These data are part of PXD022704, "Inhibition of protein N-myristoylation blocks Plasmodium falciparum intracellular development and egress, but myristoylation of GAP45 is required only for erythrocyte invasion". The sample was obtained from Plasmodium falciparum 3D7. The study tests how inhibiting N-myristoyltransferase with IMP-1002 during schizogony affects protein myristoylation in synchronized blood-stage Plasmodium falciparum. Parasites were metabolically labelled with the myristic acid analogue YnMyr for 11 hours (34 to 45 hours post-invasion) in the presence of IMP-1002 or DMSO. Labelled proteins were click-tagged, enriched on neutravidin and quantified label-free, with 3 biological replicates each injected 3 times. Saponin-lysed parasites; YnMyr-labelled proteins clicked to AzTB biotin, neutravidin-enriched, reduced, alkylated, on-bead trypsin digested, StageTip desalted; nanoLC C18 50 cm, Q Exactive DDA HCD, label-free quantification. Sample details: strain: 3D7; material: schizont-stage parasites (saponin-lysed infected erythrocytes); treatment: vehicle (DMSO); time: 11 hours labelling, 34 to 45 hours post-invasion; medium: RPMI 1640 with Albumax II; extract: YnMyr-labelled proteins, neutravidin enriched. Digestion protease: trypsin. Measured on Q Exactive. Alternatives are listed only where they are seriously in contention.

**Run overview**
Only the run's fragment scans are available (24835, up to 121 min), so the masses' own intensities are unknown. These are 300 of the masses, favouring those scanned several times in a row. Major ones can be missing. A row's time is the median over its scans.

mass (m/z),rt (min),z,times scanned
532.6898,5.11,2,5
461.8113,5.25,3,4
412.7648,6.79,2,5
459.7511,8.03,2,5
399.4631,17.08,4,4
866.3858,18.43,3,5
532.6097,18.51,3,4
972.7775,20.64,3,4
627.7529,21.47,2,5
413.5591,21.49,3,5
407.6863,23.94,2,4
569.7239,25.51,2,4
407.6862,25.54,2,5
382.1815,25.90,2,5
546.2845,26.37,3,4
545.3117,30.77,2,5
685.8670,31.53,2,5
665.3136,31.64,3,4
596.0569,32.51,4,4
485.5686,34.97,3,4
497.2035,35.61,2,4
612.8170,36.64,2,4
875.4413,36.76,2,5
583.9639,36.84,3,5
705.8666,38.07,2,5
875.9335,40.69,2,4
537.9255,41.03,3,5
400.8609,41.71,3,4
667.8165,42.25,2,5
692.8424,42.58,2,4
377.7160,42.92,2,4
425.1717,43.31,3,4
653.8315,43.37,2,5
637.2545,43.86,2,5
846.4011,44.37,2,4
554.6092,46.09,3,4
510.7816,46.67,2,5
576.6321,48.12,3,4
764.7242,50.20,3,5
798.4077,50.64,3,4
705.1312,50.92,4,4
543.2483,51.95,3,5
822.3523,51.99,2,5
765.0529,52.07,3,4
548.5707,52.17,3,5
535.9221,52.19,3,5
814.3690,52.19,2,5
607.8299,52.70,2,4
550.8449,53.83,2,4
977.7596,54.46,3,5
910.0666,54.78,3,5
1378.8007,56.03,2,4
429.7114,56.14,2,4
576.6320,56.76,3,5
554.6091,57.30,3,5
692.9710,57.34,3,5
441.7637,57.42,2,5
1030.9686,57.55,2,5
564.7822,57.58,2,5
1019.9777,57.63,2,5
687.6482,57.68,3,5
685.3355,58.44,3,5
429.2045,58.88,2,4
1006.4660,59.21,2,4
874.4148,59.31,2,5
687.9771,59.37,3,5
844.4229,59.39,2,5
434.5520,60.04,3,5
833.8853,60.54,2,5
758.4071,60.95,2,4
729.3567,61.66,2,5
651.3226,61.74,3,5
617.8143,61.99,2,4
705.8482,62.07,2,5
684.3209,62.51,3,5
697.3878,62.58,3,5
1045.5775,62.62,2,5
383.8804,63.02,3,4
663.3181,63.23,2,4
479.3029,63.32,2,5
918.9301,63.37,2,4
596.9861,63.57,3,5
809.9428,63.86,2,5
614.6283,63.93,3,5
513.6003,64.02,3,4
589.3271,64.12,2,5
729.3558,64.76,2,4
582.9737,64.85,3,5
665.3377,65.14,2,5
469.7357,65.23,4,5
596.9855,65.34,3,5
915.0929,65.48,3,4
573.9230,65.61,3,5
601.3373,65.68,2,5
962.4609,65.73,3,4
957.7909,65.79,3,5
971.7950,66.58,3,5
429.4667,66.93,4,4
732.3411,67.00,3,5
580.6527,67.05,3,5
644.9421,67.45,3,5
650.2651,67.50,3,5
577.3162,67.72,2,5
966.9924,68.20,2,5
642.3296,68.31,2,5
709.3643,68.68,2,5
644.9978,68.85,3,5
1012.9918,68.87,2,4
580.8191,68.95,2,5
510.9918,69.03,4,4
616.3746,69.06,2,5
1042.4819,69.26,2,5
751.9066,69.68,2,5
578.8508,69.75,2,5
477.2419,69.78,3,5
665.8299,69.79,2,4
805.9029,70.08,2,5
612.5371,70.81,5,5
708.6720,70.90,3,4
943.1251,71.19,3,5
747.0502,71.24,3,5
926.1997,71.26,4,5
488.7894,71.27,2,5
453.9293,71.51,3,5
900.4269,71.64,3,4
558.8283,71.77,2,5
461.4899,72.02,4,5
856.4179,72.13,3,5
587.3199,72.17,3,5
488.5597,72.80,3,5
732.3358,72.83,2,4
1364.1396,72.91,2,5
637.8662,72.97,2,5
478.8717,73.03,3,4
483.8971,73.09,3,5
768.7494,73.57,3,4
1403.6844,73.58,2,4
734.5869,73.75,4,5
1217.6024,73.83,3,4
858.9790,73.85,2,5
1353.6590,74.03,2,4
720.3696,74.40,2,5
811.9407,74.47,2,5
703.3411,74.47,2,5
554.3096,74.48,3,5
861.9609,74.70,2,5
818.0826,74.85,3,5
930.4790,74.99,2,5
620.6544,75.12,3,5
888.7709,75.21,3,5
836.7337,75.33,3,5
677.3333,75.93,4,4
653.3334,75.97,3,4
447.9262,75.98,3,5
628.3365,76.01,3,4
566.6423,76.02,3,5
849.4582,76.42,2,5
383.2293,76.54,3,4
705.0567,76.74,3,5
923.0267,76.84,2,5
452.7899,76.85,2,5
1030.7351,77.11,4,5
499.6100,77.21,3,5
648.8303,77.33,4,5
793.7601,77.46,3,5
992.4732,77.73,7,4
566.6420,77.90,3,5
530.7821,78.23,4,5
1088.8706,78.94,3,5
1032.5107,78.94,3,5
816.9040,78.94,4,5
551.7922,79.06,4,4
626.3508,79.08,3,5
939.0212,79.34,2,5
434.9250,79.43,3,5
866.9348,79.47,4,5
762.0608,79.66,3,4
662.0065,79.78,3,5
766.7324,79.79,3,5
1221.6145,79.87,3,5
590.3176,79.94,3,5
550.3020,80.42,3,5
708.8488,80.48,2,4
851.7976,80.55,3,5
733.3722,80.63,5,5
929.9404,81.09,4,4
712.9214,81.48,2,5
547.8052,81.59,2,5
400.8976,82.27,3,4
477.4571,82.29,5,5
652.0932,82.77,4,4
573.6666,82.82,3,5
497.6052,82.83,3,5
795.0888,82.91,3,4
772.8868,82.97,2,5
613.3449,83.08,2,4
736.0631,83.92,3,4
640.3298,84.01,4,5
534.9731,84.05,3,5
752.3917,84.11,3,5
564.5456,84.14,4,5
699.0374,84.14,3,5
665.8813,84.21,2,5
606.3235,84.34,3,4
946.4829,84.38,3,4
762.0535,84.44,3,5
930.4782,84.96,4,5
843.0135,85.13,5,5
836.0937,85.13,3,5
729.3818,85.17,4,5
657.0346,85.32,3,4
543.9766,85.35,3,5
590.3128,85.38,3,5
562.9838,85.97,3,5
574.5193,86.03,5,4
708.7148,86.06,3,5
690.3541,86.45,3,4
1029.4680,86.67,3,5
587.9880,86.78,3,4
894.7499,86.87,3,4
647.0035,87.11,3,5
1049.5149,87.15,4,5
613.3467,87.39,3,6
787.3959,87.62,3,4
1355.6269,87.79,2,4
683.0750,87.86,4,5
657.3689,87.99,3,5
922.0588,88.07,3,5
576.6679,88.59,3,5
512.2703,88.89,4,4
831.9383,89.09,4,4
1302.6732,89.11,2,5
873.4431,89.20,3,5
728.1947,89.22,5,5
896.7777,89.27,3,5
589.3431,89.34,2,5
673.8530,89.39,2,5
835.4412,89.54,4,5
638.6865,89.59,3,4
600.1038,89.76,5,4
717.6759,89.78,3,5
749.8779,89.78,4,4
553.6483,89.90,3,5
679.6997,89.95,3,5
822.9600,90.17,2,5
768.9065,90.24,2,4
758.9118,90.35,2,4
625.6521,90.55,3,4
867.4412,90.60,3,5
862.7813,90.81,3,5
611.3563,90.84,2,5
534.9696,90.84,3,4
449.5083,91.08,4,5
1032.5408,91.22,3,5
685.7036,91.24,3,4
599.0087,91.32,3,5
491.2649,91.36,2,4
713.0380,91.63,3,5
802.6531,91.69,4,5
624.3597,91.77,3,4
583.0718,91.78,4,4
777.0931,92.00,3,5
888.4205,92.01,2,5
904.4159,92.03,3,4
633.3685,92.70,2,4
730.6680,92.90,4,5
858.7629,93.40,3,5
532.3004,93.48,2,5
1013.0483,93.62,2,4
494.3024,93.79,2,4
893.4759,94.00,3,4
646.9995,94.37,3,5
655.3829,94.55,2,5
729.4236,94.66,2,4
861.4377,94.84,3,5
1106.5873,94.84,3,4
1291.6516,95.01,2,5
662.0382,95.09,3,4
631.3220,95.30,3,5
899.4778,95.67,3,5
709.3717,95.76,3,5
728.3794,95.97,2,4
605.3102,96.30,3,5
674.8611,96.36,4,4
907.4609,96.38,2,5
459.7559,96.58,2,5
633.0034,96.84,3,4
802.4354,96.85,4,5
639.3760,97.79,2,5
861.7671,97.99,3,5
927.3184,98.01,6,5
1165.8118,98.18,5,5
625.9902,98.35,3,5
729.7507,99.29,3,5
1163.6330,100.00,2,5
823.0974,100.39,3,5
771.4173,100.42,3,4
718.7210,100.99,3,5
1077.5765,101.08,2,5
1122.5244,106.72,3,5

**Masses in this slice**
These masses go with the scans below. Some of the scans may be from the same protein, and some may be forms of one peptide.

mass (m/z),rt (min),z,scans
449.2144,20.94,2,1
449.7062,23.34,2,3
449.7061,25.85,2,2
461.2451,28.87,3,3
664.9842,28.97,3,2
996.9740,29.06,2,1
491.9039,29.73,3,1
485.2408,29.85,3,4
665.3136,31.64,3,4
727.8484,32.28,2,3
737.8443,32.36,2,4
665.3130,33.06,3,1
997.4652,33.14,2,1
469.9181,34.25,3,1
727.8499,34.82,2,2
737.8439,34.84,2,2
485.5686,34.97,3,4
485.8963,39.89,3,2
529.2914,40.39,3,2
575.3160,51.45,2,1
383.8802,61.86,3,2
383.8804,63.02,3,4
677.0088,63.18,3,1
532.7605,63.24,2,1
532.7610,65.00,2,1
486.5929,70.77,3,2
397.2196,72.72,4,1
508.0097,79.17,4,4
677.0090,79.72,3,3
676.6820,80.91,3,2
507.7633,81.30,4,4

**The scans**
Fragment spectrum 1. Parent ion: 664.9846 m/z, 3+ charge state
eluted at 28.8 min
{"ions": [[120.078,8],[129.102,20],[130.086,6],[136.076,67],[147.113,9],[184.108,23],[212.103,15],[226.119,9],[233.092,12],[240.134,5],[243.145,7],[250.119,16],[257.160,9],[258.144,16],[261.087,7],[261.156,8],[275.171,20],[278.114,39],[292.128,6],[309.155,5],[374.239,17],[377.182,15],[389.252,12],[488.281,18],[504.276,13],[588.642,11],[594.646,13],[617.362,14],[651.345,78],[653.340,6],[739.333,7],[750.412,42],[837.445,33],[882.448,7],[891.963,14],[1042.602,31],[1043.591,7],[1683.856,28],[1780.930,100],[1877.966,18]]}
Peptide: YNNKFSSSNNSVYNVQK, 0.99
Annotation: y1 at 147.113, y2 at 275.171, y3 at 374.239, y4 at 488.281, y5 at 651.345, y6 at 750.412, y7 at 837.445, b2 at 278.114, y1-H2O at 129.102, y1-NH3 at 130.086, y2-H2O at 257.160, y2-NH3 at 258.144, b2-NH3 at 261.087, a2 at 250.119, int. NK at 243.145, int. VYN at 377.182, immonium Y at 136.076
Looks chimeric with: NPPPANSGNTPNTLLDKNK (3+), giving b2 at 212.103, y2 at 261.156, b3 at 309.155, y3 at 389.252, y4 at 504.276, y5 at 617.362, y16 at 1683.856, y18 at 1877.966

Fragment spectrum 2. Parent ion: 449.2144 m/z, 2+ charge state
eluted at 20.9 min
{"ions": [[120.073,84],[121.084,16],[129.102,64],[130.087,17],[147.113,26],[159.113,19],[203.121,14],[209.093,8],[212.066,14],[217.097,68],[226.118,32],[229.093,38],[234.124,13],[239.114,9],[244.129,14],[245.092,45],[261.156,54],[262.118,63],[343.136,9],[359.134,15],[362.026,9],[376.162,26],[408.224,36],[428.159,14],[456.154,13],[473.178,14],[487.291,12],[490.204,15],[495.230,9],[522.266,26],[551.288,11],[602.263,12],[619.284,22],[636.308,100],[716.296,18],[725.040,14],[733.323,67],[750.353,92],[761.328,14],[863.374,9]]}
Peptide: FNNNFNK, 0.99
Annotation: y1 at 147.113, y2 at 261.156, y3 at 408.224, y4 at 522.266, y5 at 636.308, y6 at 750.353, b2 at 262.118, b3 at 376.162, b4 at 490.204, y1-H2O at 129.102, y1-NH3 at 130.087, y2-NH3 at 244.129, y5-NH3 at 619.284, y6-NH3 at 733.323, b2-NH3 at 245.092, b3-NH3 at 359.134, b4-NH3 at 473.178, a2 at 234.124, int. NN at 229.093, int. NNN at 343.136

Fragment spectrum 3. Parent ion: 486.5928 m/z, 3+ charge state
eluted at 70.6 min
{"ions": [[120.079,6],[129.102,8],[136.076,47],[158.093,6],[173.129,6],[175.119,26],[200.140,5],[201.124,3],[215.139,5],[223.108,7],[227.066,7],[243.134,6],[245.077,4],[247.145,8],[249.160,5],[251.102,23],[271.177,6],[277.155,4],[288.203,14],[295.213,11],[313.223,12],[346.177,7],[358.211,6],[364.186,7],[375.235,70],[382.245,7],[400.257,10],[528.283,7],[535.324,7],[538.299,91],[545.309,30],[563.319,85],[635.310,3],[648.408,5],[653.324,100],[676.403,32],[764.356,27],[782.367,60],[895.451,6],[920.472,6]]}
Peptide: KALSYLEDYSLR, 0.99
Annotation: y1 at 175.119, y2 at 288.203, y3 at 375.235, y4 at 538.299, y5 at 653.324, y6 at 782.367, y7 at 895.451, b2 at 200.140, b3 at 313.223, b4 at 400.257, b5 at 563.319, b6 at 676.403, b8 at 920.472, y1-NH3 at 158.093, y2-NH3 at 271.177, y3-NH3 at 358.211, y5-H2O at 635.310, y6-H2O at 764.356, b3-H2O at 295.213, b4-H2O at 382.245, b5-H2O at 545.309, a5 at 535.324, a6 at 648.408, int. LS-CO at 173.129, int. LS at 201.124, int. LE-CO at 215.139, int. SY-CO at 223.108, int. ED-H2O at 227.066, int. LE at 243.134, int. ED at 245.077, int. YL-CO at 249.160, int. SY at 251.102, int. YL at 277.155, int. LSY-H2O at 346.177, int. LSY at 364.186, immonium Y at 136.076

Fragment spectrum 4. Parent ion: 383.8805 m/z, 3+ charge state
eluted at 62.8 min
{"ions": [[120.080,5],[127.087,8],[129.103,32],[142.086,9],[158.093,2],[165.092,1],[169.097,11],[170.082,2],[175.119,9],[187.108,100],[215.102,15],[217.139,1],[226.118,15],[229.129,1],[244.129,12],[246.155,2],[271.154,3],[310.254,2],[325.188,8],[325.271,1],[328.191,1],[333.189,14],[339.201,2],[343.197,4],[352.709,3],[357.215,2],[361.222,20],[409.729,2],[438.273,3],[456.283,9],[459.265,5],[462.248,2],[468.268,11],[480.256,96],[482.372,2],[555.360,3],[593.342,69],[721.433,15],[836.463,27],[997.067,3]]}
Peptide: DVVDKIFSAR, 0.99
Annotation: y1 at 175.119, y2 at 246.155, y3 at 333.189, y4 at 480.256, y5 at 593.342, y6 at 721.433, y6^2+ at 361.222, y7 at 836.463, y8^2+ at 468.268, b2 at 215.102, y1-NH3 at 158.093, y2-NH3 at 229.129, y4-H2O at 462.248, y6-NH3^2+ at 352.709, y7-H2O^2+ at 409.729, y8-H2O^2+ at 459.265, a2 at 187.108, int. DK at 244.129, int. VDK at 343.197, int. DKI at 357.215, int. VDKI at 456.283, immonium F at 120.080

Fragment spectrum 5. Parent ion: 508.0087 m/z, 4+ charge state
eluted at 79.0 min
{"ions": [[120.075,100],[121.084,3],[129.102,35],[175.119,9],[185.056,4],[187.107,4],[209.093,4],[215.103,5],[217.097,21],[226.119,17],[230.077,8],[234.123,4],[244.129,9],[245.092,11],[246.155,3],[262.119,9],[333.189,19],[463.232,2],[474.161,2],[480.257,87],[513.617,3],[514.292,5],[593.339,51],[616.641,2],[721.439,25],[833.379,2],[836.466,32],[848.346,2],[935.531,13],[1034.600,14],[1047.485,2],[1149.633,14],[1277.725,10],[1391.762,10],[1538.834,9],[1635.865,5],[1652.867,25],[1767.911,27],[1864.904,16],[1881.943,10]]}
Relative to scan 4, the neutral mass is about 879.39 Da heavier. Recurring here: that scan's y1, y2, y3, y4, y5, y6 and y7.
Peptide: FNNNFDKDVVDKIFSAR, 0.99
Annotation: y1 at 175.119, y2 at 246.155, y3 at 333.189, y4 at 480.257, y5 at 593.339, y6 at 721.439, y7 at 836.466, y8 at 935.531, y9 at 1034.600, y10 at 1149.633, y11 at 1277.725, y15 at 1767.911, y16 at 1881.943, b2 at 262.119, y4-NH3 at 463.232, y14-H2O at 1635.865, y16-NH3 at 1864.904, b2-NH3 at 245.092, a2 at 234.123, int. DV-CO at 187.107, int. DV at 215.103, int. DK at 244.129

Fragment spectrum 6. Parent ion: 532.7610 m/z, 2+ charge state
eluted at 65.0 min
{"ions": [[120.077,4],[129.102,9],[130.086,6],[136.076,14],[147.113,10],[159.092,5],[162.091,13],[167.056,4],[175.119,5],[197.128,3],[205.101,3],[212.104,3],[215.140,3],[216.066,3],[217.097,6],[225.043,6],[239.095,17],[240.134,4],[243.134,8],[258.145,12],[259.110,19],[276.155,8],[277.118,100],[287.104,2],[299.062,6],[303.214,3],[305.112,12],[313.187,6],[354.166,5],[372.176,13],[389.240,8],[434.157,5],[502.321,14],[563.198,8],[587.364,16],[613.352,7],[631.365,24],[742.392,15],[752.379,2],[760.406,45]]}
Peptide: (+26)-DYEELLEK, 0.80
Annotation: y1 at 147.113, y2 at 276.155, y3 at 389.240, y4 at 502.321, y5 at 631.365, y6 at 760.406, b2 at 305.112, b3 at 434.157, b4 at 563.198, y1-H2O at 129.102, y1-NH3 at 130.086, y2-H2O at 258.145, y5-H2O at 613.352, y6-H2O at 742.392, b2-H2O at 287.104, a2 at 277.118, int. EL-CO at 215.140, int. EL at 243.134, int. EEL-H2O at 354.166, int. EEL at 372.176, immonium Y at 136.076

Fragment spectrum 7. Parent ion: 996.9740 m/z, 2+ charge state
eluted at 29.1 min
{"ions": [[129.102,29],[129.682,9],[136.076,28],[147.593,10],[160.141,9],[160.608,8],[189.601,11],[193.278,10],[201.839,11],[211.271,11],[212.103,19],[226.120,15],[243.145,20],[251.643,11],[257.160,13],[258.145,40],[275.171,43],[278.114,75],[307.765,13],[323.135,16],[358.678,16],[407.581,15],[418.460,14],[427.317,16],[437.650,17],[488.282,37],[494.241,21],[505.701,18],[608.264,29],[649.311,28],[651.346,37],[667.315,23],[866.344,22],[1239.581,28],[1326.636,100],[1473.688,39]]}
Same neutral mass as scan 1, at another charge and at about the same time. Recurring here: that scan's b2, y2, y4 and y5.
Peptide: YNNKFSSSNNSVYNVQK, 0.90
Annotation: y2 at 275.171, y4 at 488.282, y5 at 651.346, y11 at 1239.581, y12 at 1326.636, y13 at 1473.688, b2 at 278.114, b5 at 667.315, y1-H2O at 129.102, y2-H2O at 257.160, y2-NH3 at 258.145, b5-H2O at 649.311, int. NK at 243.145, immonium Y at 136.076

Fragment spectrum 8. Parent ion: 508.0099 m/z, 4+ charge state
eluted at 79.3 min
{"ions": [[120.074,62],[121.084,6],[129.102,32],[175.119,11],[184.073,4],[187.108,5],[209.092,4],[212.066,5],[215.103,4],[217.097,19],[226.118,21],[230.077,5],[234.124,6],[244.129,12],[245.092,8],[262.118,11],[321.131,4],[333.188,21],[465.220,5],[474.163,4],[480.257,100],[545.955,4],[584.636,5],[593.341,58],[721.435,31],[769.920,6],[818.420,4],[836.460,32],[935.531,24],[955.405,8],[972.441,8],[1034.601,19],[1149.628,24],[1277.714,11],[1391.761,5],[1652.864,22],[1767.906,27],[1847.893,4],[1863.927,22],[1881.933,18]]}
The same precursor as scan 5 and at about the same time. Recurring here: that scan's y6, y7, y8, y9, y10, y11, y15 and y16.
Peptide: FNNNFDKDVVDKIFSAR, 0.95
Annotation: y1 at 175.119, y3 at 333.188, y4 at 480.257, y5 at 593.341, y6 at 721.435, y7 at 836.460, y8 at 935.531, y9 at 1034.601, y10 at 1149.628, y11 at 1277.714, y15 at 1767.906, y16 at 1881.933, b2 at 262.118, y16-H2O at 1863.927, b2-NH3 at 245.092, a2 at 234.124, int. DV-CO at 187.108, int. DV at 215.103, int. DK at 244.129

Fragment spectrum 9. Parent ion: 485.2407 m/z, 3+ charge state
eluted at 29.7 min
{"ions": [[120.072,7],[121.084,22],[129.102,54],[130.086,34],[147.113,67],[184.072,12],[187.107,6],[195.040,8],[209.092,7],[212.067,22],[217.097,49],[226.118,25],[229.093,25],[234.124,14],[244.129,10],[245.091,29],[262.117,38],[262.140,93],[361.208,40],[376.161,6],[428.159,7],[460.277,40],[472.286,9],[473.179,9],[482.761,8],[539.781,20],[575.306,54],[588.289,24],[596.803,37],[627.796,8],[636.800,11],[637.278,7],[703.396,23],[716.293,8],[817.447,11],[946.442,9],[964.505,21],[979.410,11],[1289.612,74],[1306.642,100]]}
Against scan 2, the neutral mass is about 556.29 Da heavier. The peaks in common include that scan's b2, b3 and y1. Shifted by that mass: that scan's y2 to 817.447 (y7 here), y3 to 964.505 (y8 here), y6 to 1306.642 (y11 here).
Peptide: FNNNFNKDVVDK, 0.99
Annotation: y1 at 147.113, y2 at 262.140, y3 at 361.208, y4 at 460.277, y5 at 575.306, y6 at 703.396, y7 at 817.447, y8 at 964.505, y8^2+ at 482.761, y9^2+ at 539.781, y10^2+ at 596.803, y11 at 1306.642, b2 at 262.117, b3 at 376.161, b5 at 637.278, y1-H2O at 129.102, y1-NH3 at 130.086, y2-H2O at 244.129, b2-NH3 at 245.091, b4-NH3 at 473.179, b10-NH3^2+ at 588.289, b11-H2O at 1289.612, a2 at 234.124, int. NN at 229.093

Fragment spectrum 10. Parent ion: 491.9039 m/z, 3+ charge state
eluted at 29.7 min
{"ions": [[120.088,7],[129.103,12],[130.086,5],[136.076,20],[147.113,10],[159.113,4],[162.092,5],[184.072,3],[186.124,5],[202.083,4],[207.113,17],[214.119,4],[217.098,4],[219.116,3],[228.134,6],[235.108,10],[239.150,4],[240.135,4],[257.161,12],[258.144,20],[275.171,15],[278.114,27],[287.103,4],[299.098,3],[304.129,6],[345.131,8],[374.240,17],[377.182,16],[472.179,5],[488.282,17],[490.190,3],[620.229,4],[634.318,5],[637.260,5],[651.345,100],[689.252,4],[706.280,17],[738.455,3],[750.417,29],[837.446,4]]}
Compared with scan 1, this peptide measures about 519.24 Da lighter. Recurring here: scan 1's y1, y2, y3, y4, y5, y6 and y7.
Peptide: FSSSNNSVYNVQK, 0.99
Annotation: y1 at 147.113, y2 at 275.171, y3 at 374.240, y4 at 488.282, y5 at 651.345, y6 at 750.417, y7 at 837.446, b2 at 235.108, b6 at 637.260, y1-H2O at 129.103, y1-NH3 at 130.086, y2-H2O at 257.161, y2-NH3 at 258.144, y5-NH3 at 634.318, b2-H2O at 217.098, b3-H2O at 304.129, b6-NH3 at 620.229, b7-H2O at 706.280, a2 at 207.113, int. SN-H2O at 184.072, int. NV-CO at 186.124, int. SN at 202.083, int. NV at 214.119, int. VQ at 228.134, int. YN at 278.114, int. VYN at 377.182, immonium Y at 136.076

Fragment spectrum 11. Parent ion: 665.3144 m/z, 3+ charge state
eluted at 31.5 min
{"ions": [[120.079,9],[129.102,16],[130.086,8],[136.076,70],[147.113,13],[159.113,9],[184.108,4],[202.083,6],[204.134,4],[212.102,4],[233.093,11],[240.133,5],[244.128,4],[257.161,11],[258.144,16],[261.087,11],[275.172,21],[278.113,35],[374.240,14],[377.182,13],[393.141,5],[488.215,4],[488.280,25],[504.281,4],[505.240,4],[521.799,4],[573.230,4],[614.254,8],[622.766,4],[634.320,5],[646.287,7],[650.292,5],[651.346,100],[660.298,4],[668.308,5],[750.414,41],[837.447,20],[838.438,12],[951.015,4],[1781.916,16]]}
Compared with scan 7, the neutral mass is about 0.99 Da heavier. The peaks in common include that scan's b2, y2, y4 and y5. Moved by the same mass: scan 7's b5 to 668.308.
Peptide: YNN(deam)KFSSSNNSVYNVQK, 0.95
Annotation: y1 at 147.113, y2 at 275.172, y3 at 374.240, y4 at 488.280, y5 at 651.346, y6 at 750.414, y7 at 837.447, b2 at 278.113, b3 at 393.141, b5 at 668.308, b11^2+ at 622.766, y1-H2O at 129.102, y1-NH3 at 130.086, y2-H2O at 257.161, y2-NH3 at 258.144, y5-NH3 at 634.320, b2-NH3 at 261.087, b5-H2O at 650.292, b11-NH3^2+ at 614.254, int. SN at 202.083, int. N(deam)K at 244.128, int. VYN at 377.182, int. NN(deam)KF at 505.240, immonium F at 120.079, immonium Y at 136.076

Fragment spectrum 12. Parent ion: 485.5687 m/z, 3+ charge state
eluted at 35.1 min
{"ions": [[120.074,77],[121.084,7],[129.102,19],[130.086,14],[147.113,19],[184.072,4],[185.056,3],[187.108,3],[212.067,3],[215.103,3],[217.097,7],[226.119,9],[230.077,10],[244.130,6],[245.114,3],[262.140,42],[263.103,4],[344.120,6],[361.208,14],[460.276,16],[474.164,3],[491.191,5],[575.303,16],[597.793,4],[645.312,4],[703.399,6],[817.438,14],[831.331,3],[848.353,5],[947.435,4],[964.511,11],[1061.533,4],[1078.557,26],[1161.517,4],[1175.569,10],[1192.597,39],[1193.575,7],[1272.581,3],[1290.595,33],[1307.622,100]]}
Against scan 5, the neutral mass is about 574.32 Da lighter. Shifted by that mass: scan 5's y6 to 147.113 (y1 here), y7 to 262.140 (y2 here), y8 to 361.208 (y3 here), y9 to 460.276 (y4 here), y10 to 575.303 (y5 here).
Peptide: FNNNFDKDVVDK, 0.99
Annotation: y1 at 147.113, y2 at 262.140, y3 at 361.208, y4 at 460.276, y5 at 575.303, y6 at 703.399, y11 at 1307.622, y1-H2O at 129.102, y1-NH3 at 130.086, y2-H2O at 244.130, y2-NH3 at 245.114, y9-H2O at 1061.533, y11-H2O^2+ at 645.312, int. DV-CO at 187.108, int. DV at 215.103, int. FD at 263.103, int. NNFD at 491.191

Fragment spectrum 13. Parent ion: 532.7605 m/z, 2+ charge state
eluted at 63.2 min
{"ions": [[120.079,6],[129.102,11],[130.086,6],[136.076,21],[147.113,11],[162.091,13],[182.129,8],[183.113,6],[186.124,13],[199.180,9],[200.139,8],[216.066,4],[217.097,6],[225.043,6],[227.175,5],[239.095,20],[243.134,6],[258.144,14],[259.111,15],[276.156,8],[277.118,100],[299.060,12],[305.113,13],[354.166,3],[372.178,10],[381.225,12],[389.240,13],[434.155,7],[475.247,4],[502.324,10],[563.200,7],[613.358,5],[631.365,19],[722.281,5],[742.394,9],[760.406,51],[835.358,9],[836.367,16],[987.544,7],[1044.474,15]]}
Peptide: (+26)-DYEELLEK, 0.80
Annotation: y1 at 147.113, y2 at 276.156, y3 at 389.240, y4 at 502.324, y5 at 631.365, y6 at 760.406, b2 at 305.113, b3 at 434.155, b4 at 563.200, y1-H2O at 129.102, y1-NH3 at 130.086, y2-H2O at 258.144, y5-H2O at 613.358, y6-H2O at 742.394, a2 at 277.118, int. LL-CO at 199.180, int. LL at 227.175, int. EL at 243.134, int. EEL-H2O at 354.166, int. EEL at 372.178, immonium Y at 136.076

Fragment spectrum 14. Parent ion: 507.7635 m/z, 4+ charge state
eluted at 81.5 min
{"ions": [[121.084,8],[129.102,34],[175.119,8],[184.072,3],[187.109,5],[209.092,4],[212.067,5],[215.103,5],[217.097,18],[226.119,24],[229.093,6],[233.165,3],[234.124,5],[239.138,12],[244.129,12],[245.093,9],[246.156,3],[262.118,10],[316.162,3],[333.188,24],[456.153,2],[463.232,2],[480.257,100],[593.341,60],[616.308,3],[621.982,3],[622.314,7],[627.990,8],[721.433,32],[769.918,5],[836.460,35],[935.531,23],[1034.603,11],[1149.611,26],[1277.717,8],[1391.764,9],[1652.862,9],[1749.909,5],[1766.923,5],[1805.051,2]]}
Compared with scan 9, the neutral mass is about 574.32 Da heavier. Shared peaks include that scan's b2. Shifted by that mass: that scan's y1 to 721.433 (y6 here), y2 to 836.460 (y7 here), y3 to 935.531 (y8 here), y4 to 1034.603 (y9 here), y5 to 1149.611 (y10 here).
Peptide: FNNNFNKDVVDKIFSAR, 0.99
Annotation: y1 at 175.119, y2 at 246.156, y3 at 333.188, y4 at 480.257, y5 at 593.341, y6 at 721.433, y7 at 836.460, y8 at 935.531, y9 at 1034.603, y10 at 1149.611, y11 at 1277.717, y12 at 1391.764, y13^2+ at 769.918, y14 at 1652.862, y15 at 1766.923, b2 at 262.118, y3-NH3 at 316.162, y4-NH3 at 463.232, y15-NH3 at 1749.909, b2-NH3 at 245.093, a2 at 234.124, int. DV-CO at 187.109, int. DV at 215.103, int. NN at 229.093, int. KD at 244.129

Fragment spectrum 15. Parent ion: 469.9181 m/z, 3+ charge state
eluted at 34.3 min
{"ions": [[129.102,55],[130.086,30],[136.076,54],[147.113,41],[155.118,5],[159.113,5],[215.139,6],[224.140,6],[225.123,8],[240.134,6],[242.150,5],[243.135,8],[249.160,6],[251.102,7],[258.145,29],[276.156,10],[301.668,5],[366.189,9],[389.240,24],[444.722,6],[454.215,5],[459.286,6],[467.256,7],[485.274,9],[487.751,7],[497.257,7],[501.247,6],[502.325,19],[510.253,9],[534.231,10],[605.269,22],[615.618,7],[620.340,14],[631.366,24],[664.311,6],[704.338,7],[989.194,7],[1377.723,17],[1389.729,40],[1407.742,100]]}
Peptide: (+26)-SKKDYEELLEK, 0.85
Annotation: y1 at 147.113, y2 at 276.156, y3 at 389.240, y4 at 502.325, y5 at 631.366, b2 at 242.150, b4 at 485.274, b8^2+ at 510.253, y1-H2O at 129.102, y1-NH3 at 130.086, y2-H2O at 258.145, b2-H2O at 224.140, b2-NH3 at 225.123, b4-H2O at 467.256, b8-H2O^2+ at 501.247, precursor at 1407.742, int. EL-CO at 215.139, int. EL at 243.135, immonium Y at 136.076

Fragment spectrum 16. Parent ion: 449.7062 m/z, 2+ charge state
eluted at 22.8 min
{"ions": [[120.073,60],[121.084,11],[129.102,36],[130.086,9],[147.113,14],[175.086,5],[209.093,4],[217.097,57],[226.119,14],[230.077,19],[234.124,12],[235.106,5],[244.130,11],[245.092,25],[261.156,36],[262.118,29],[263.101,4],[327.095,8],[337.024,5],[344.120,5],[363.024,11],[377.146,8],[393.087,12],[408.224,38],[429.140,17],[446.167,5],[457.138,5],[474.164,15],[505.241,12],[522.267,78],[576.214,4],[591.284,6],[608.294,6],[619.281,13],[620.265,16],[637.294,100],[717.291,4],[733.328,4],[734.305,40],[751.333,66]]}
Relative to scan 2, this peptide measures about 0.98 Da heavier. The peaks in common include scan 2's b2, y1, y2, y3 and y4. Shifted by that mass: that scan's b3 to 377.146, y5 to 637.294, y6 to 751.333.
Peptide: FNN(deam)NFNK, 0.98
Annotation: y1 at 147.113, y2 at 261.156, y3 at 408.224, y4 at 522.267, y5 at 637.294, y6 at 751.333, b2 at 262.118, b3 at 377.146, y1-H2O at 129.102, y1-NH3 at 130.086, y2-NH3 at 244.130, y4-NH3 at 505.241, y5-NH3 at 620.265, y6-NH3 at 734.305, b2-NH3 at 245.092, b4-NH3 at 474.164, a2 at 234.124, int. NN(deam) at 230.077, int. NN(deam)N at 344.120

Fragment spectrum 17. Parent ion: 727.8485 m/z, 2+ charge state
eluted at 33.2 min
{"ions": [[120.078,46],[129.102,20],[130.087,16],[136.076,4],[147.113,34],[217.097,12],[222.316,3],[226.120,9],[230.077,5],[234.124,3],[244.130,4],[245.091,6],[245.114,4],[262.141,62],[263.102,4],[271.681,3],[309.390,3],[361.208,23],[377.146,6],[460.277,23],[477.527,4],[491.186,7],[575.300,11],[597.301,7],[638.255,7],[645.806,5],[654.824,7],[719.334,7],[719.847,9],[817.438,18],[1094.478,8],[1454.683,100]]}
Relative to scan 9, the neutral mass is about 0.98 Da heavier. Shared peaks include scan 9's y1, y2, y3, y4, y5 and y7. Moved by the same mass: that scan's b2 to 263.102, b3 to 377.146, b5 to 638.255.
Peptide: FN(deam)NNFNKDVVDK, 0.80; or FNN(deam)NFNKDVVDK, 0.20
Same sequence; the site is what is uncertain.
Annotation for the leading candidate: y1 at 147.113, y2 at 262.141, y3 at 361.208, y4 at 460.277, y5 at 575.300, y7 at 817.438, b2 at 263.102, b3 at 377.146, b4 at 491.186, b5 at 638.255, b9 at 1094.478, y1-H2O at 129.102, y1-NH3 at 130.087, y2-H2O at 244.130, y2-NH3 at 245.114, y11-NH3^2+ at 645.806, b2-H2O at 245.091, precursor-NH3^2+ at 719.334, precursor at 1454.683, int. N(deam)N at 230.077, immonium F at 120.078

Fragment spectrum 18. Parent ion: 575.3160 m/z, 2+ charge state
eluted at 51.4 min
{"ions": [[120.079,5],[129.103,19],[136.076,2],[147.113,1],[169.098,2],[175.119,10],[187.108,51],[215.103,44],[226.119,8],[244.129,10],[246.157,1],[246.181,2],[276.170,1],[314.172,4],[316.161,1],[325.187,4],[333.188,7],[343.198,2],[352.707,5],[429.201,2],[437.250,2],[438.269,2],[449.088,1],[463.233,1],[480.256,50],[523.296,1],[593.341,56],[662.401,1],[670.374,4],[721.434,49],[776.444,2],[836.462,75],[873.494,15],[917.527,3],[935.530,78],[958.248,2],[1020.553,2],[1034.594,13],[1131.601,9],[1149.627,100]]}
The same neutral mass as scan 4, in a different charge state, but 11 min earlier. The peaks in common include scan 4's b2, y1, y2, y3, y4, y5, y6 and y7.
Peptide: DVVDKIFSAR, 0.99
Annotation: y1 at 175.119, y2 at 246.157, y3 at 333.188, y4 at 480.256, y5 at 593.341, y6 at 721.434, y7 at 836.462, y8 at 935.530, y9 at 1034.594, b2 at 215.103, b3 at 314.172, b4 at 429.201, b6 at 670.374, y3-NH3 at 316.161, y4-NH3 at 463.233, y6-NH3^2+ at 352.707, y8-H2O at 917.527, a2 at 187.108, precursor at 1149.627, int. DK at 244.129, int. VDK at 343.198, immonium F at 120.079

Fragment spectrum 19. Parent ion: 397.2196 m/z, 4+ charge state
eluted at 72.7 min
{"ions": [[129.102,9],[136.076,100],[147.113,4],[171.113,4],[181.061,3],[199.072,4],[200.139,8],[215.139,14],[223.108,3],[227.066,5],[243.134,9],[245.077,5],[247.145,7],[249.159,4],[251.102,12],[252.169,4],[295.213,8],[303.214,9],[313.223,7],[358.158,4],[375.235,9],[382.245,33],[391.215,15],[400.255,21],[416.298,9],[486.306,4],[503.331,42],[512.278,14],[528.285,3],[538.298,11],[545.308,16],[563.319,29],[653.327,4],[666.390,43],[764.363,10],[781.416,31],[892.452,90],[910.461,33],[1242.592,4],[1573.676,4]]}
Compared with scan 3, the neutral mass is about 128.09 Da heavier. The peaks in common include scan 3's b2, b3, b4 and b5. Shifted by that mass: that scan's y1 to 303.214 (y2 here), y2 to 416.298 (y3 here), y3 to 503.331 (y4 here), y4 to 666.390 (y5 here), y5 to 781.416 (y6 here).
Peptide: KALSYLEDYSLRK, 0.99
Annotation: y1 at 147.113, y2 at 303.214, y3 at 416.298, y4 at 503.331, y4^2+ at 252.169, y5 at 666.390, y6 at 781.416, y6^2+ at 391.215, y7 at 910.461, y8^2+ at 512.278, b2 at 200.139, b3 at 313.223, b4 at 400.255, b5 at 563.319, y1-H2O at 129.102, y4-NH3 at 486.306, y7-H2O at 892.452, b3-H2O at 295.213, b4-H2O at 382.245, b5-H2O at 545.308, int. LE-CO at 215.139, int. SY-CO at 223.108, int. ED-H2O at 227.066, int. LE at 243.134, int. ED at 245.077, int. SY at 251.102, immonium Y at 136.076

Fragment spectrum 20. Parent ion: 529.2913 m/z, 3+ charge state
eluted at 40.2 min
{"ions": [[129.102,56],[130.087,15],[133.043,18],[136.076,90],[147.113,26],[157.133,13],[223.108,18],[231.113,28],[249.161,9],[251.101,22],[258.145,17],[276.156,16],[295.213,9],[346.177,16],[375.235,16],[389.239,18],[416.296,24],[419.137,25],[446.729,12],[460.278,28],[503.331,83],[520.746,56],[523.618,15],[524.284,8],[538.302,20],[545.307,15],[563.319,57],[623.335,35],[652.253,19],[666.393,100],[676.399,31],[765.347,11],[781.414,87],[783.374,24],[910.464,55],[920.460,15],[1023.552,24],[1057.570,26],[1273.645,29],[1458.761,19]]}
Same neutral mass as scan 19, at another charge, but 33 min earlier. Shared peaks include that scan's b5, y1, y3, y4, y5, y6 and y7.
Peptide: KALSYLEDYSLRK, 0.99
Annotation: y1 at 147.113, y3 at 416.296, y4 at 503.331, y5 at 666.393, y6 at 781.414, y7 at 910.464, y8 at 1023.552, y10 at 1273.645, b5 at 563.319, b6 at 676.399, b8 at 920.460, y1-H2O at 129.102, y1-NH3 at 130.087, y7-H2O^2+ at 446.729, b3-H2O at 295.213, b5-H2O at 545.307, precursor-NH3^3+ at 523.618, int. SY-CO at 223.108, int. SY at 251.101, immonium Y at 136.076

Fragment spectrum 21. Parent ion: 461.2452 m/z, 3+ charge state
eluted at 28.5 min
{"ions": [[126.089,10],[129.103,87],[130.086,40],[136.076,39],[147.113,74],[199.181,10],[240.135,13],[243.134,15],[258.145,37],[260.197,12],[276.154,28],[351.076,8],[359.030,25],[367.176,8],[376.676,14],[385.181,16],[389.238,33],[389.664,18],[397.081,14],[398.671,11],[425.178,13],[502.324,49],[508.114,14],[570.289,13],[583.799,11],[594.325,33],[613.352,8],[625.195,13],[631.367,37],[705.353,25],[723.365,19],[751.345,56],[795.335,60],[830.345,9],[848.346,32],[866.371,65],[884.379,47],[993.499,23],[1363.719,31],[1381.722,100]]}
Compared with scan 15, this peptide measures about 26.02 Da lighter. Shared peaks include that scan's y1, y2, y3, y4 and y5.
Peptide: SKKDYEELLEK, 0.99
Annotation: y1 at 147.113, y2 at 276.154, y3 at 389.238, y4 at 502.324, y5 at 631.367, y9^2+ at 583.799, b8 at 993.499, y1-H2O at 129.103, y1-NH3 at 130.086, y2-H2O at 258.145, y5-H2O at 613.352, b6-H2O^2+ at 367.176, precursor at 1381.722, immonium Y at 136.076

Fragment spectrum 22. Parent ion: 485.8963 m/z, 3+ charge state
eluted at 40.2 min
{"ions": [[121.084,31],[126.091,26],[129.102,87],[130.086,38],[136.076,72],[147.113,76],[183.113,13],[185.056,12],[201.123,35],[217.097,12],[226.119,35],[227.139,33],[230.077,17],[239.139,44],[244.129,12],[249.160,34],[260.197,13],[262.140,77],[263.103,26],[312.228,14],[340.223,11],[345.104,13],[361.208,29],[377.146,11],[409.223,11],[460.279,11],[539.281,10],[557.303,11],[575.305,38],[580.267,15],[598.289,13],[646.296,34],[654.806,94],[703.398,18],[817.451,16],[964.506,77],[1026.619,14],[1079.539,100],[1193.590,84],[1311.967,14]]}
Relative to scan 12, the neutral mass is about 0.98 Da heavier. Shared peaks include that scan's y1, y2, y3, y4, y5 and y6.
Peptide: FN(deam)NNFDKDVVDK, 0.95
Annotation: y1 at 147.113, y2 at 262.140, y3 at 361.208, y4 at 460.279, y5 at 575.305, y6 at 703.398, y9 at 1079.539, y10 at 1193.590, y11^2+ at 654.806, b2 at 263.103, b3 at 377.146, y1-H2O at 129.102, y1-NH3 at 130.086, y2-H2O at 244.129, y11-NH3^2+ at 646.296, int. N(deam)N at 230.077

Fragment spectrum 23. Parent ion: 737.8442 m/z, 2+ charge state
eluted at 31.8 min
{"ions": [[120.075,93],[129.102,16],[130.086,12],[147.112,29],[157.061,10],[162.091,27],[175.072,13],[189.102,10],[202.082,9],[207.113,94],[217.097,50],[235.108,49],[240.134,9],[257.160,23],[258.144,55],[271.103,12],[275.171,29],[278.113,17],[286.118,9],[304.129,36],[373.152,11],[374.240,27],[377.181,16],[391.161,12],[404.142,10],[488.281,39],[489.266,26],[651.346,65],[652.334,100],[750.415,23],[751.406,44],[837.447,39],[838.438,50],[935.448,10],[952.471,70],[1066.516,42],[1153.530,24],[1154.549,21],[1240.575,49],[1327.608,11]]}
Compared with scan 10, this peptide measures about 0.98 Da heavier. Recurring here: that scan's b2, y1, y2, y3, y4, y5, y6 and y7.
Peptide: FSSSNN(deam)SVYNVQK, 0.90; or FSSSNNSVYN(deam)VQK, 0.05
Same sequence; the site is what is uncertain.
Annotation for the leading candidate: y1 at 147.112, y2 at 275.171, y3 at 374.240, y4 at 488.281, y5 at 651.346, y6 at 750.415, y7 at 837.447, y8 at 952.471, y9 at 1066.516, y11 at 1240.575, y12 at 1327.608, b2 at 235.108, y1-H2O at 129.102, y1-NH3 at 130.086, y2-H2O at 257.160, y2-NH3 at 258.144, y8-NH3 at 935.448, b2-H2O at 217.097, b3-H2O at 304.129, b4-H2O at 391.161, a2 at 207.113, int. SS-H2O at 157.061, int. SS at 175.072, int. SN at 202.082, int. YN at 278.113, int. VYN at 377.181, int. SSNN(deam) at 404.142

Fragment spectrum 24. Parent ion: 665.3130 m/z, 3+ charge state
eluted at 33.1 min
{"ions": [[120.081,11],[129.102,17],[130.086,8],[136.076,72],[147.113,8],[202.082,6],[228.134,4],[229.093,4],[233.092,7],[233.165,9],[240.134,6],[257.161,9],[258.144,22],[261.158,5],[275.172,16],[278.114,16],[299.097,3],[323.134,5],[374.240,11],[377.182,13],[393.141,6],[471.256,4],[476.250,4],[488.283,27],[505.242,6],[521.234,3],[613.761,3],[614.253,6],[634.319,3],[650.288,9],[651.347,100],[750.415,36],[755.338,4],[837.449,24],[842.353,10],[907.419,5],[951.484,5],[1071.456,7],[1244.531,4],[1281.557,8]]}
Same precursor as scan 11, but 2 min later. Shared peaks include scan 11's b3, y1, y2, y3, y4, y5, y6 and y7.
Peptide: YNN(deam)KFSSSNNSVYNVQK, 0.95
Annotation: y1 at 147.113, y2 at 275.172, y3 at 374.240, y4 at 488.283, y5 at 651.347, y6 at 750.415, y7 at 837.449, y8 at 951.484, y8^2+ at 476.250, b2 at 278.114, b3 at 393.141, b4 at 521.234, b6 at 755.338, b11 at 1244.531, y1-H2O at 129.102, y1-NH3 at 130.086, y2-H2O at 257.161, y2-NH3 at 258.144, y4-NH3 at 471.256, y5-NH3 at 634.319, y16-NH3^2+ at 907.419, b5-H2O at 650.288, b11-H2O^2+ at 613.761, b11-NH3^2+ at 614.253, int. SN at 202.082, int. VQ at 228.134, int. NN at 229.093, int. VYN at 377.182, int. NN(deam)KF at 505.242, immonium F at 120.081, immonium Y at 136.076

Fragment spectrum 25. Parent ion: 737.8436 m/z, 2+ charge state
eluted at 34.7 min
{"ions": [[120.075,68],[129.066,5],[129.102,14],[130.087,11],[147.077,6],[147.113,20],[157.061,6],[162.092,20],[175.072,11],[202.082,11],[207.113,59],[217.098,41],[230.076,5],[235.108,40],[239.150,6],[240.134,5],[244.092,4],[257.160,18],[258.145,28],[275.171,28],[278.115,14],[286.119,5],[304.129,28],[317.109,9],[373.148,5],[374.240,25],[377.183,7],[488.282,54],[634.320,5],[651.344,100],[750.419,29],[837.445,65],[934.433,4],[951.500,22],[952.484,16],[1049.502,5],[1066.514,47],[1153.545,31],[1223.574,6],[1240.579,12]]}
Same precursor as scan 23, but 3 min later. The peaks in common include that scan's y2, y3, y4, y5, y6, y7, y9 and y11.
Peptide: FSSSNN(deam)SVYNVQK, 0.65; or FSSSN(deam)NSVYNVQK, 0.35
Same sequence; the site is what is uncertain.
Annotation for the leading candidate: y1 at 147.113, y2 at 275.171, y3 at 374.240, y4 at 488.282, y5 at 651.344, y6 at 750.419, y7 at 837.445, y9 at 1066.514, y10 at 1153.545, y11 at 1240.579, b2 at 235.108, y1-H2O at 129.102, y1-NH3 at 130.087, y2-H2O at 257.160, y2-NH3 at 258.145, y5-NH3 at 634.320, b2-H2O at 217.098, b3-H2O at 304.129, a2 at 207.113, int. SS-CO at 147.077, int. SS-H2O at 157.061, int. SS at 175.072, int. SN at 202.082, int. NN(deam) at 230.076, int. YN at 278.115, int. SNN(deam) at 317.109, int. VYN at 377.183

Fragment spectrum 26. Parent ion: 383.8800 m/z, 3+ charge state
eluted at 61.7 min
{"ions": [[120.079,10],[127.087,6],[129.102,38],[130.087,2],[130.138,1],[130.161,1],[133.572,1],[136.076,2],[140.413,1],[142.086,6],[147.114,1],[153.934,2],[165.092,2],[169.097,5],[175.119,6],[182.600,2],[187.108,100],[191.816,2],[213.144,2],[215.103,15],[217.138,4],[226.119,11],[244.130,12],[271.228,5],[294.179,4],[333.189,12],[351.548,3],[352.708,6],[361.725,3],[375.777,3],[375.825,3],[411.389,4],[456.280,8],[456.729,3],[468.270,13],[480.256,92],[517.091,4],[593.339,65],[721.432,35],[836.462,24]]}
Same neutral mass as scan 18, at another charge, but 10 min later. The peaks in common include that scan's b2, y1, y3, y4, y5, y6 and y7.
Peptide: DVVDKIFSAR, 0.99
Annotation: y1 at 175.119, y3 at 333.189, y4 at 480.256, y5 at 593.339, y6 at 721.432, y7 at 836.462, y8^2+ at 468.270, b2 at 215.103, y6-NH3^2+ at 352.708, a2 at 187.108, int. DK at 244.130, int. VDKI at 456.280, immonium F at 120.079

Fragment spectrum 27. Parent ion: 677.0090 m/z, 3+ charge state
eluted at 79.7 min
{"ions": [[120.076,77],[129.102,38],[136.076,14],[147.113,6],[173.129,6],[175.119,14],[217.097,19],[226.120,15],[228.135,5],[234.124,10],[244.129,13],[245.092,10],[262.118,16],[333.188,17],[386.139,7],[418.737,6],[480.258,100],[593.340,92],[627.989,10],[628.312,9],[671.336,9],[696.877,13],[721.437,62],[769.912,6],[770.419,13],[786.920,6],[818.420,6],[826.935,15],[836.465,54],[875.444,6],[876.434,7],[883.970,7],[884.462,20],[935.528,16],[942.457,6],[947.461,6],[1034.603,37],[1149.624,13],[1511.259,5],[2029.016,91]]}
Same neutral mass as scan 5, in a different charge state. Shared peaks include scan 5's y3, y4, y5, y6, y7, y8, y9 and y10.
Peptide: FNNNFDKDVVDKIFSAR, 0.99
Annotation: y1 at 175.119, y3 at 333.188, y4 at 480.258, y5 at 593.340, y6 at 721.437, y7 at 836.465, y7^2+ at 418.737, y8 at 935.528, y9 at 1034.603, y10 at 1149.624, y12^2+ at 696.877, y13^2+ at 770.419, y15^2+ at 884.462, y16^3+ at 627.989, b2 at 262.118, y14-H2O^2+ at 818.420, y15-H2O^2+ at 875.444, b2-NH3 at 245.092, a2 at 234.124, precursor-NH3^3+ at 671.336, precursor at 2029.016, int. DK at 244.129

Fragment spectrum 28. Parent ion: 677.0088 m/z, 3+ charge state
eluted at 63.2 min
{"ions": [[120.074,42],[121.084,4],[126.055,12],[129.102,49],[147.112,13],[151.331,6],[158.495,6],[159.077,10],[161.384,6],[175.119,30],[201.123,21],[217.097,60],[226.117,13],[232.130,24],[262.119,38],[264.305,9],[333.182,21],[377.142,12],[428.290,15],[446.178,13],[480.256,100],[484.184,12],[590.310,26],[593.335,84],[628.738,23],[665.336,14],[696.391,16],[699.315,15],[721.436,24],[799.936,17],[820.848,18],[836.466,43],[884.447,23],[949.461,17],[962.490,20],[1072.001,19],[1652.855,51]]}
Same precursor as scan 27, but 17 min earlier. Shared peaks include that scan's b2, y1, y3, y4, y5, y6, y7 and y15^2+.
Peptide: FNNNFDKDVVDKIFSAR, 0.90
Annotation: y1 at 175.119, y3 at 333.182, y4 at 480.256, y5 at 593.335, y6 at 721.436, y7 at 836.466, y15^2+ at 884.447, b2 at 262.119

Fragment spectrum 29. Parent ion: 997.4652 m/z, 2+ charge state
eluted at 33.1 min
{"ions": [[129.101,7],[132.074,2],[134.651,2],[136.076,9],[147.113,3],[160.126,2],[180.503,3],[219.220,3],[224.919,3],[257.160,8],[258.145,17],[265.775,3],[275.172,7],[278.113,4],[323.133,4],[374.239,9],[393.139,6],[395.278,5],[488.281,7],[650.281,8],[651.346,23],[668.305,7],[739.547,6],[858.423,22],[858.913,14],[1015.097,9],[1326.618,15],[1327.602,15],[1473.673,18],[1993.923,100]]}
Same neutral mass as scan 24, at another charge and at about the same time. The peaks in common include scan 24's b2, b3, y1, y2, y3, y4 and y5.
Peptide: YNN(deam)KFSSSNNSVYNVQK, 0.95
Annotation: y1 at 147.113, y2 at 275.172, y3 at 374.239, y4 at 488.281, y5 at 651.346, y12 at 1326.618, y13 at 1473.673, y15^2+ at 858.913, b2 at 278.113, b3 at 393.139, b5 at 668.305, y1-H2O at 129.101, y2-H2O at 257.160, y2-NH3 at 258.145, b5-H2O at 650.281, precursor at 1993.923, immonium Y at 136.076

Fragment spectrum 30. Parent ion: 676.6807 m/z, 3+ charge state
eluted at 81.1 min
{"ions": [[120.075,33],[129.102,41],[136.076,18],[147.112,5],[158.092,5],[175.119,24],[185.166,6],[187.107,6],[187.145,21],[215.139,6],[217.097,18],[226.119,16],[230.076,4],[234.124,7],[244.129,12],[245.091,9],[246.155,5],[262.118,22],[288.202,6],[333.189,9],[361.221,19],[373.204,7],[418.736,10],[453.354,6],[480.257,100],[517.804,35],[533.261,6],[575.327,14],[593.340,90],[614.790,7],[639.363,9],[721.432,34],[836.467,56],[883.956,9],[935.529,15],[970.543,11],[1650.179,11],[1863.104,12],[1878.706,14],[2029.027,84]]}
The same neutral mass as scan 14, in a different charge state and at about the same time. Shared peaks include scan 14's y1, y2, y3, y4, y5, y6, y7 and y8.
Peptide: FNNNFNKDVVDKIFSAR, 0.99
Annotation: y1 at 175.119, y2 at 246.155, y3 at 333.189, y4 at 480.257, y5 at 593.340, y6 at 721.432, y6^2+ at 361.221, y7 at 836.467, y7^2+ at 418.736, y8 at 935.529, y9^2+ at 517.804, y11^2+ at 639.363, y15^2+ at 883.956, b2 at 262.118, y1-NH3 at 158.092, b2-NH3 at 245.091, a2 at 234.124, int. KD at 244.129

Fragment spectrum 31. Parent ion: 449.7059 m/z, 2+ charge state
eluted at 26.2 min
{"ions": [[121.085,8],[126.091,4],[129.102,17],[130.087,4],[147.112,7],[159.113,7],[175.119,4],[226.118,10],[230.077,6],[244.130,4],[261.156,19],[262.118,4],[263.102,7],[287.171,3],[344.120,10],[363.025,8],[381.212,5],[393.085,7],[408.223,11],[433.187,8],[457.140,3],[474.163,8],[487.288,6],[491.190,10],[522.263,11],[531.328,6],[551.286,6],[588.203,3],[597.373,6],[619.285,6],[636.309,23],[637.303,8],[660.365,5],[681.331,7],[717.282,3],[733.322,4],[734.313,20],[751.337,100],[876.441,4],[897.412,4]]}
The same precursor as scan 16, but 3 min later. A modification may sit on another residue here, which would move the fragments between the two sites. Shared peaks include that scan's y1, y2, y3, y4 and y6.
Peptide: FN(deam)NNFNK, 0.98
Annotation: y1 at 147.112, y2 at 261.156, y3 at 408.223, y4 at 522.263, y5 at 636.309, y6 at 751.337, b2 at 263.102, b4 at 491.190, y1-H2O at 129.102, y1-NH3 at 130.087, y2-NH3 at 244.130, y5-NH3 at 619.285, y6-NH3 at 734.313, b4-NH3 at 474.163, int. N(deam)N at 230.077, int. NF at 262.118, int. N(deam)NN at 344.120

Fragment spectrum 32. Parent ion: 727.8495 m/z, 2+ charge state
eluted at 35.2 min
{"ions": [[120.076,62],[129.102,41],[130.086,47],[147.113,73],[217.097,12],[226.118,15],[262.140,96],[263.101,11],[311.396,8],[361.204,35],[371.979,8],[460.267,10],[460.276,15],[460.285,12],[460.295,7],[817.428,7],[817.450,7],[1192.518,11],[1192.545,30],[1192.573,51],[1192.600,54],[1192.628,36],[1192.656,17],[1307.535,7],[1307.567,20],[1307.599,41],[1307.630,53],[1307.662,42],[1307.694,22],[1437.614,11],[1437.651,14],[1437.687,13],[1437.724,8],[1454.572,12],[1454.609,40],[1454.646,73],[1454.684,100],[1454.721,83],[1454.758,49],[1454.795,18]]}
Compared with scan 9, this peptide measures about 0.98 Da heavier. Shared peaks include scan 9's y1, y2, y3, y4 and y7. Moved by the same mass: scan 9's b2 to 263.101, y11 to 1307.630.
Peptide: FN(deam)NNFNKDVVDK, 0.95
Annotation: y1 at 147.113, y2 at 262.140, y3 at 361.204, y4 at 460.276, y7 at 817.450, y10 at 1192.600, y11 at 1307.630, b2 at 263.101, y1-H2O at 129.102, y1-NH3 at 130.086, precursor at 1454.684

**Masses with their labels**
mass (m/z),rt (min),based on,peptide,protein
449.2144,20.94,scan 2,FNNNFNK,MSP1
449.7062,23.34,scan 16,FNN(deam)NFNK,MSP1
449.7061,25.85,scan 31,FN(deam)NNFNK,MSP1
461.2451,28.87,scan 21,SKKDYEELLEK,MSP1
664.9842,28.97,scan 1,YNNKFSSSNNSVYNVQK,MSP1
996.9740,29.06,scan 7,YNNKFSSSNNSVYNVQK,MSP1
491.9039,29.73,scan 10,FSSSNNSVYNVQK,MSP1
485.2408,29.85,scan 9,FNNNFNKDVVDK,MSP1
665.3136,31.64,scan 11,YNN(deam)KFSSSNNSVYNVQK,MSP1
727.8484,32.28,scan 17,FN(deam)NNFNKDVVDK (site uncertain),MSP1
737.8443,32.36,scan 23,FSSSNN(deam)SVYNVQK (site uncertain),MSP1
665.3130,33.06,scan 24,YNN(deam)KFSSSNNSVYNVQK,MSP1
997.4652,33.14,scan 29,YNN(deam)KFSSSNNSVYNVQK,MSP1
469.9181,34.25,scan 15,(+26)-SKKDYEELLEK,MSP1
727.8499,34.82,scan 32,FN(deam)NNFNKDVVDK,MSP1
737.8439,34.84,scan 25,FSSSNN(deam)SVYNVQK (site uncertain),MSP1
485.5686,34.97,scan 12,FNNNFDKDVVDK,MSP1 (or a close relative)
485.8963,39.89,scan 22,FN(deam)NNFDKDVVDK,MSP1 (or a close relative)
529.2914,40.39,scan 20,KALSYLEDYSLRK,MSP1
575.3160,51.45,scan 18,DVVDKIFSAR,MSP1
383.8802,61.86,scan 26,DVVDKIFSAR,MSP1
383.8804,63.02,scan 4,DVVDKIFSAR,MSP1
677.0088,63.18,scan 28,FNNNFDKDVVDKIFSAR,MSP1 (or a close relative)
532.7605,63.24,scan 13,(+26)-DYEELLEK (uncertain),"MSP1, if the peptide is right"
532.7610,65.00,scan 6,(+26)-DYEELLEK (uncertain),"MSP1, if the peptide is right"
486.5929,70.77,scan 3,KALSYLEDYSLR,MSP1
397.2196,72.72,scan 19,KALSYLEDYSLRK,MSP1
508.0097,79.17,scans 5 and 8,FNNNFDKDVVDKIFSAR,MSP1 (or a close relative)
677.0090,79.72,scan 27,FNNNFDKDVVDKIFSAR,MSP1 (or a close relative)
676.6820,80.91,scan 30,FNNNFNKDVVDKIFSAR,MSP1
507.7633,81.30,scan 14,FNNNFNKDVVDKIFSAR,MSP1

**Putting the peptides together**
- Scans 1, 2, 3, 4, 5, 7, 8, 9, 10, 11, 12, 14, 15, 16, 17, 18, 19, 20, 21, 22, 23, 24, 25, 26, 27, 28, 29, 30, 31 and 32: 11 peptides of Merozoite surface protein 1 (MSP1, Q8I0U8). These scans cover residues 505-515, 521-537, 547-563 and 566-578 of its 1720 residues. 2 of the peptides could also come from a close relative. Scans 6 and 13 may belong here too.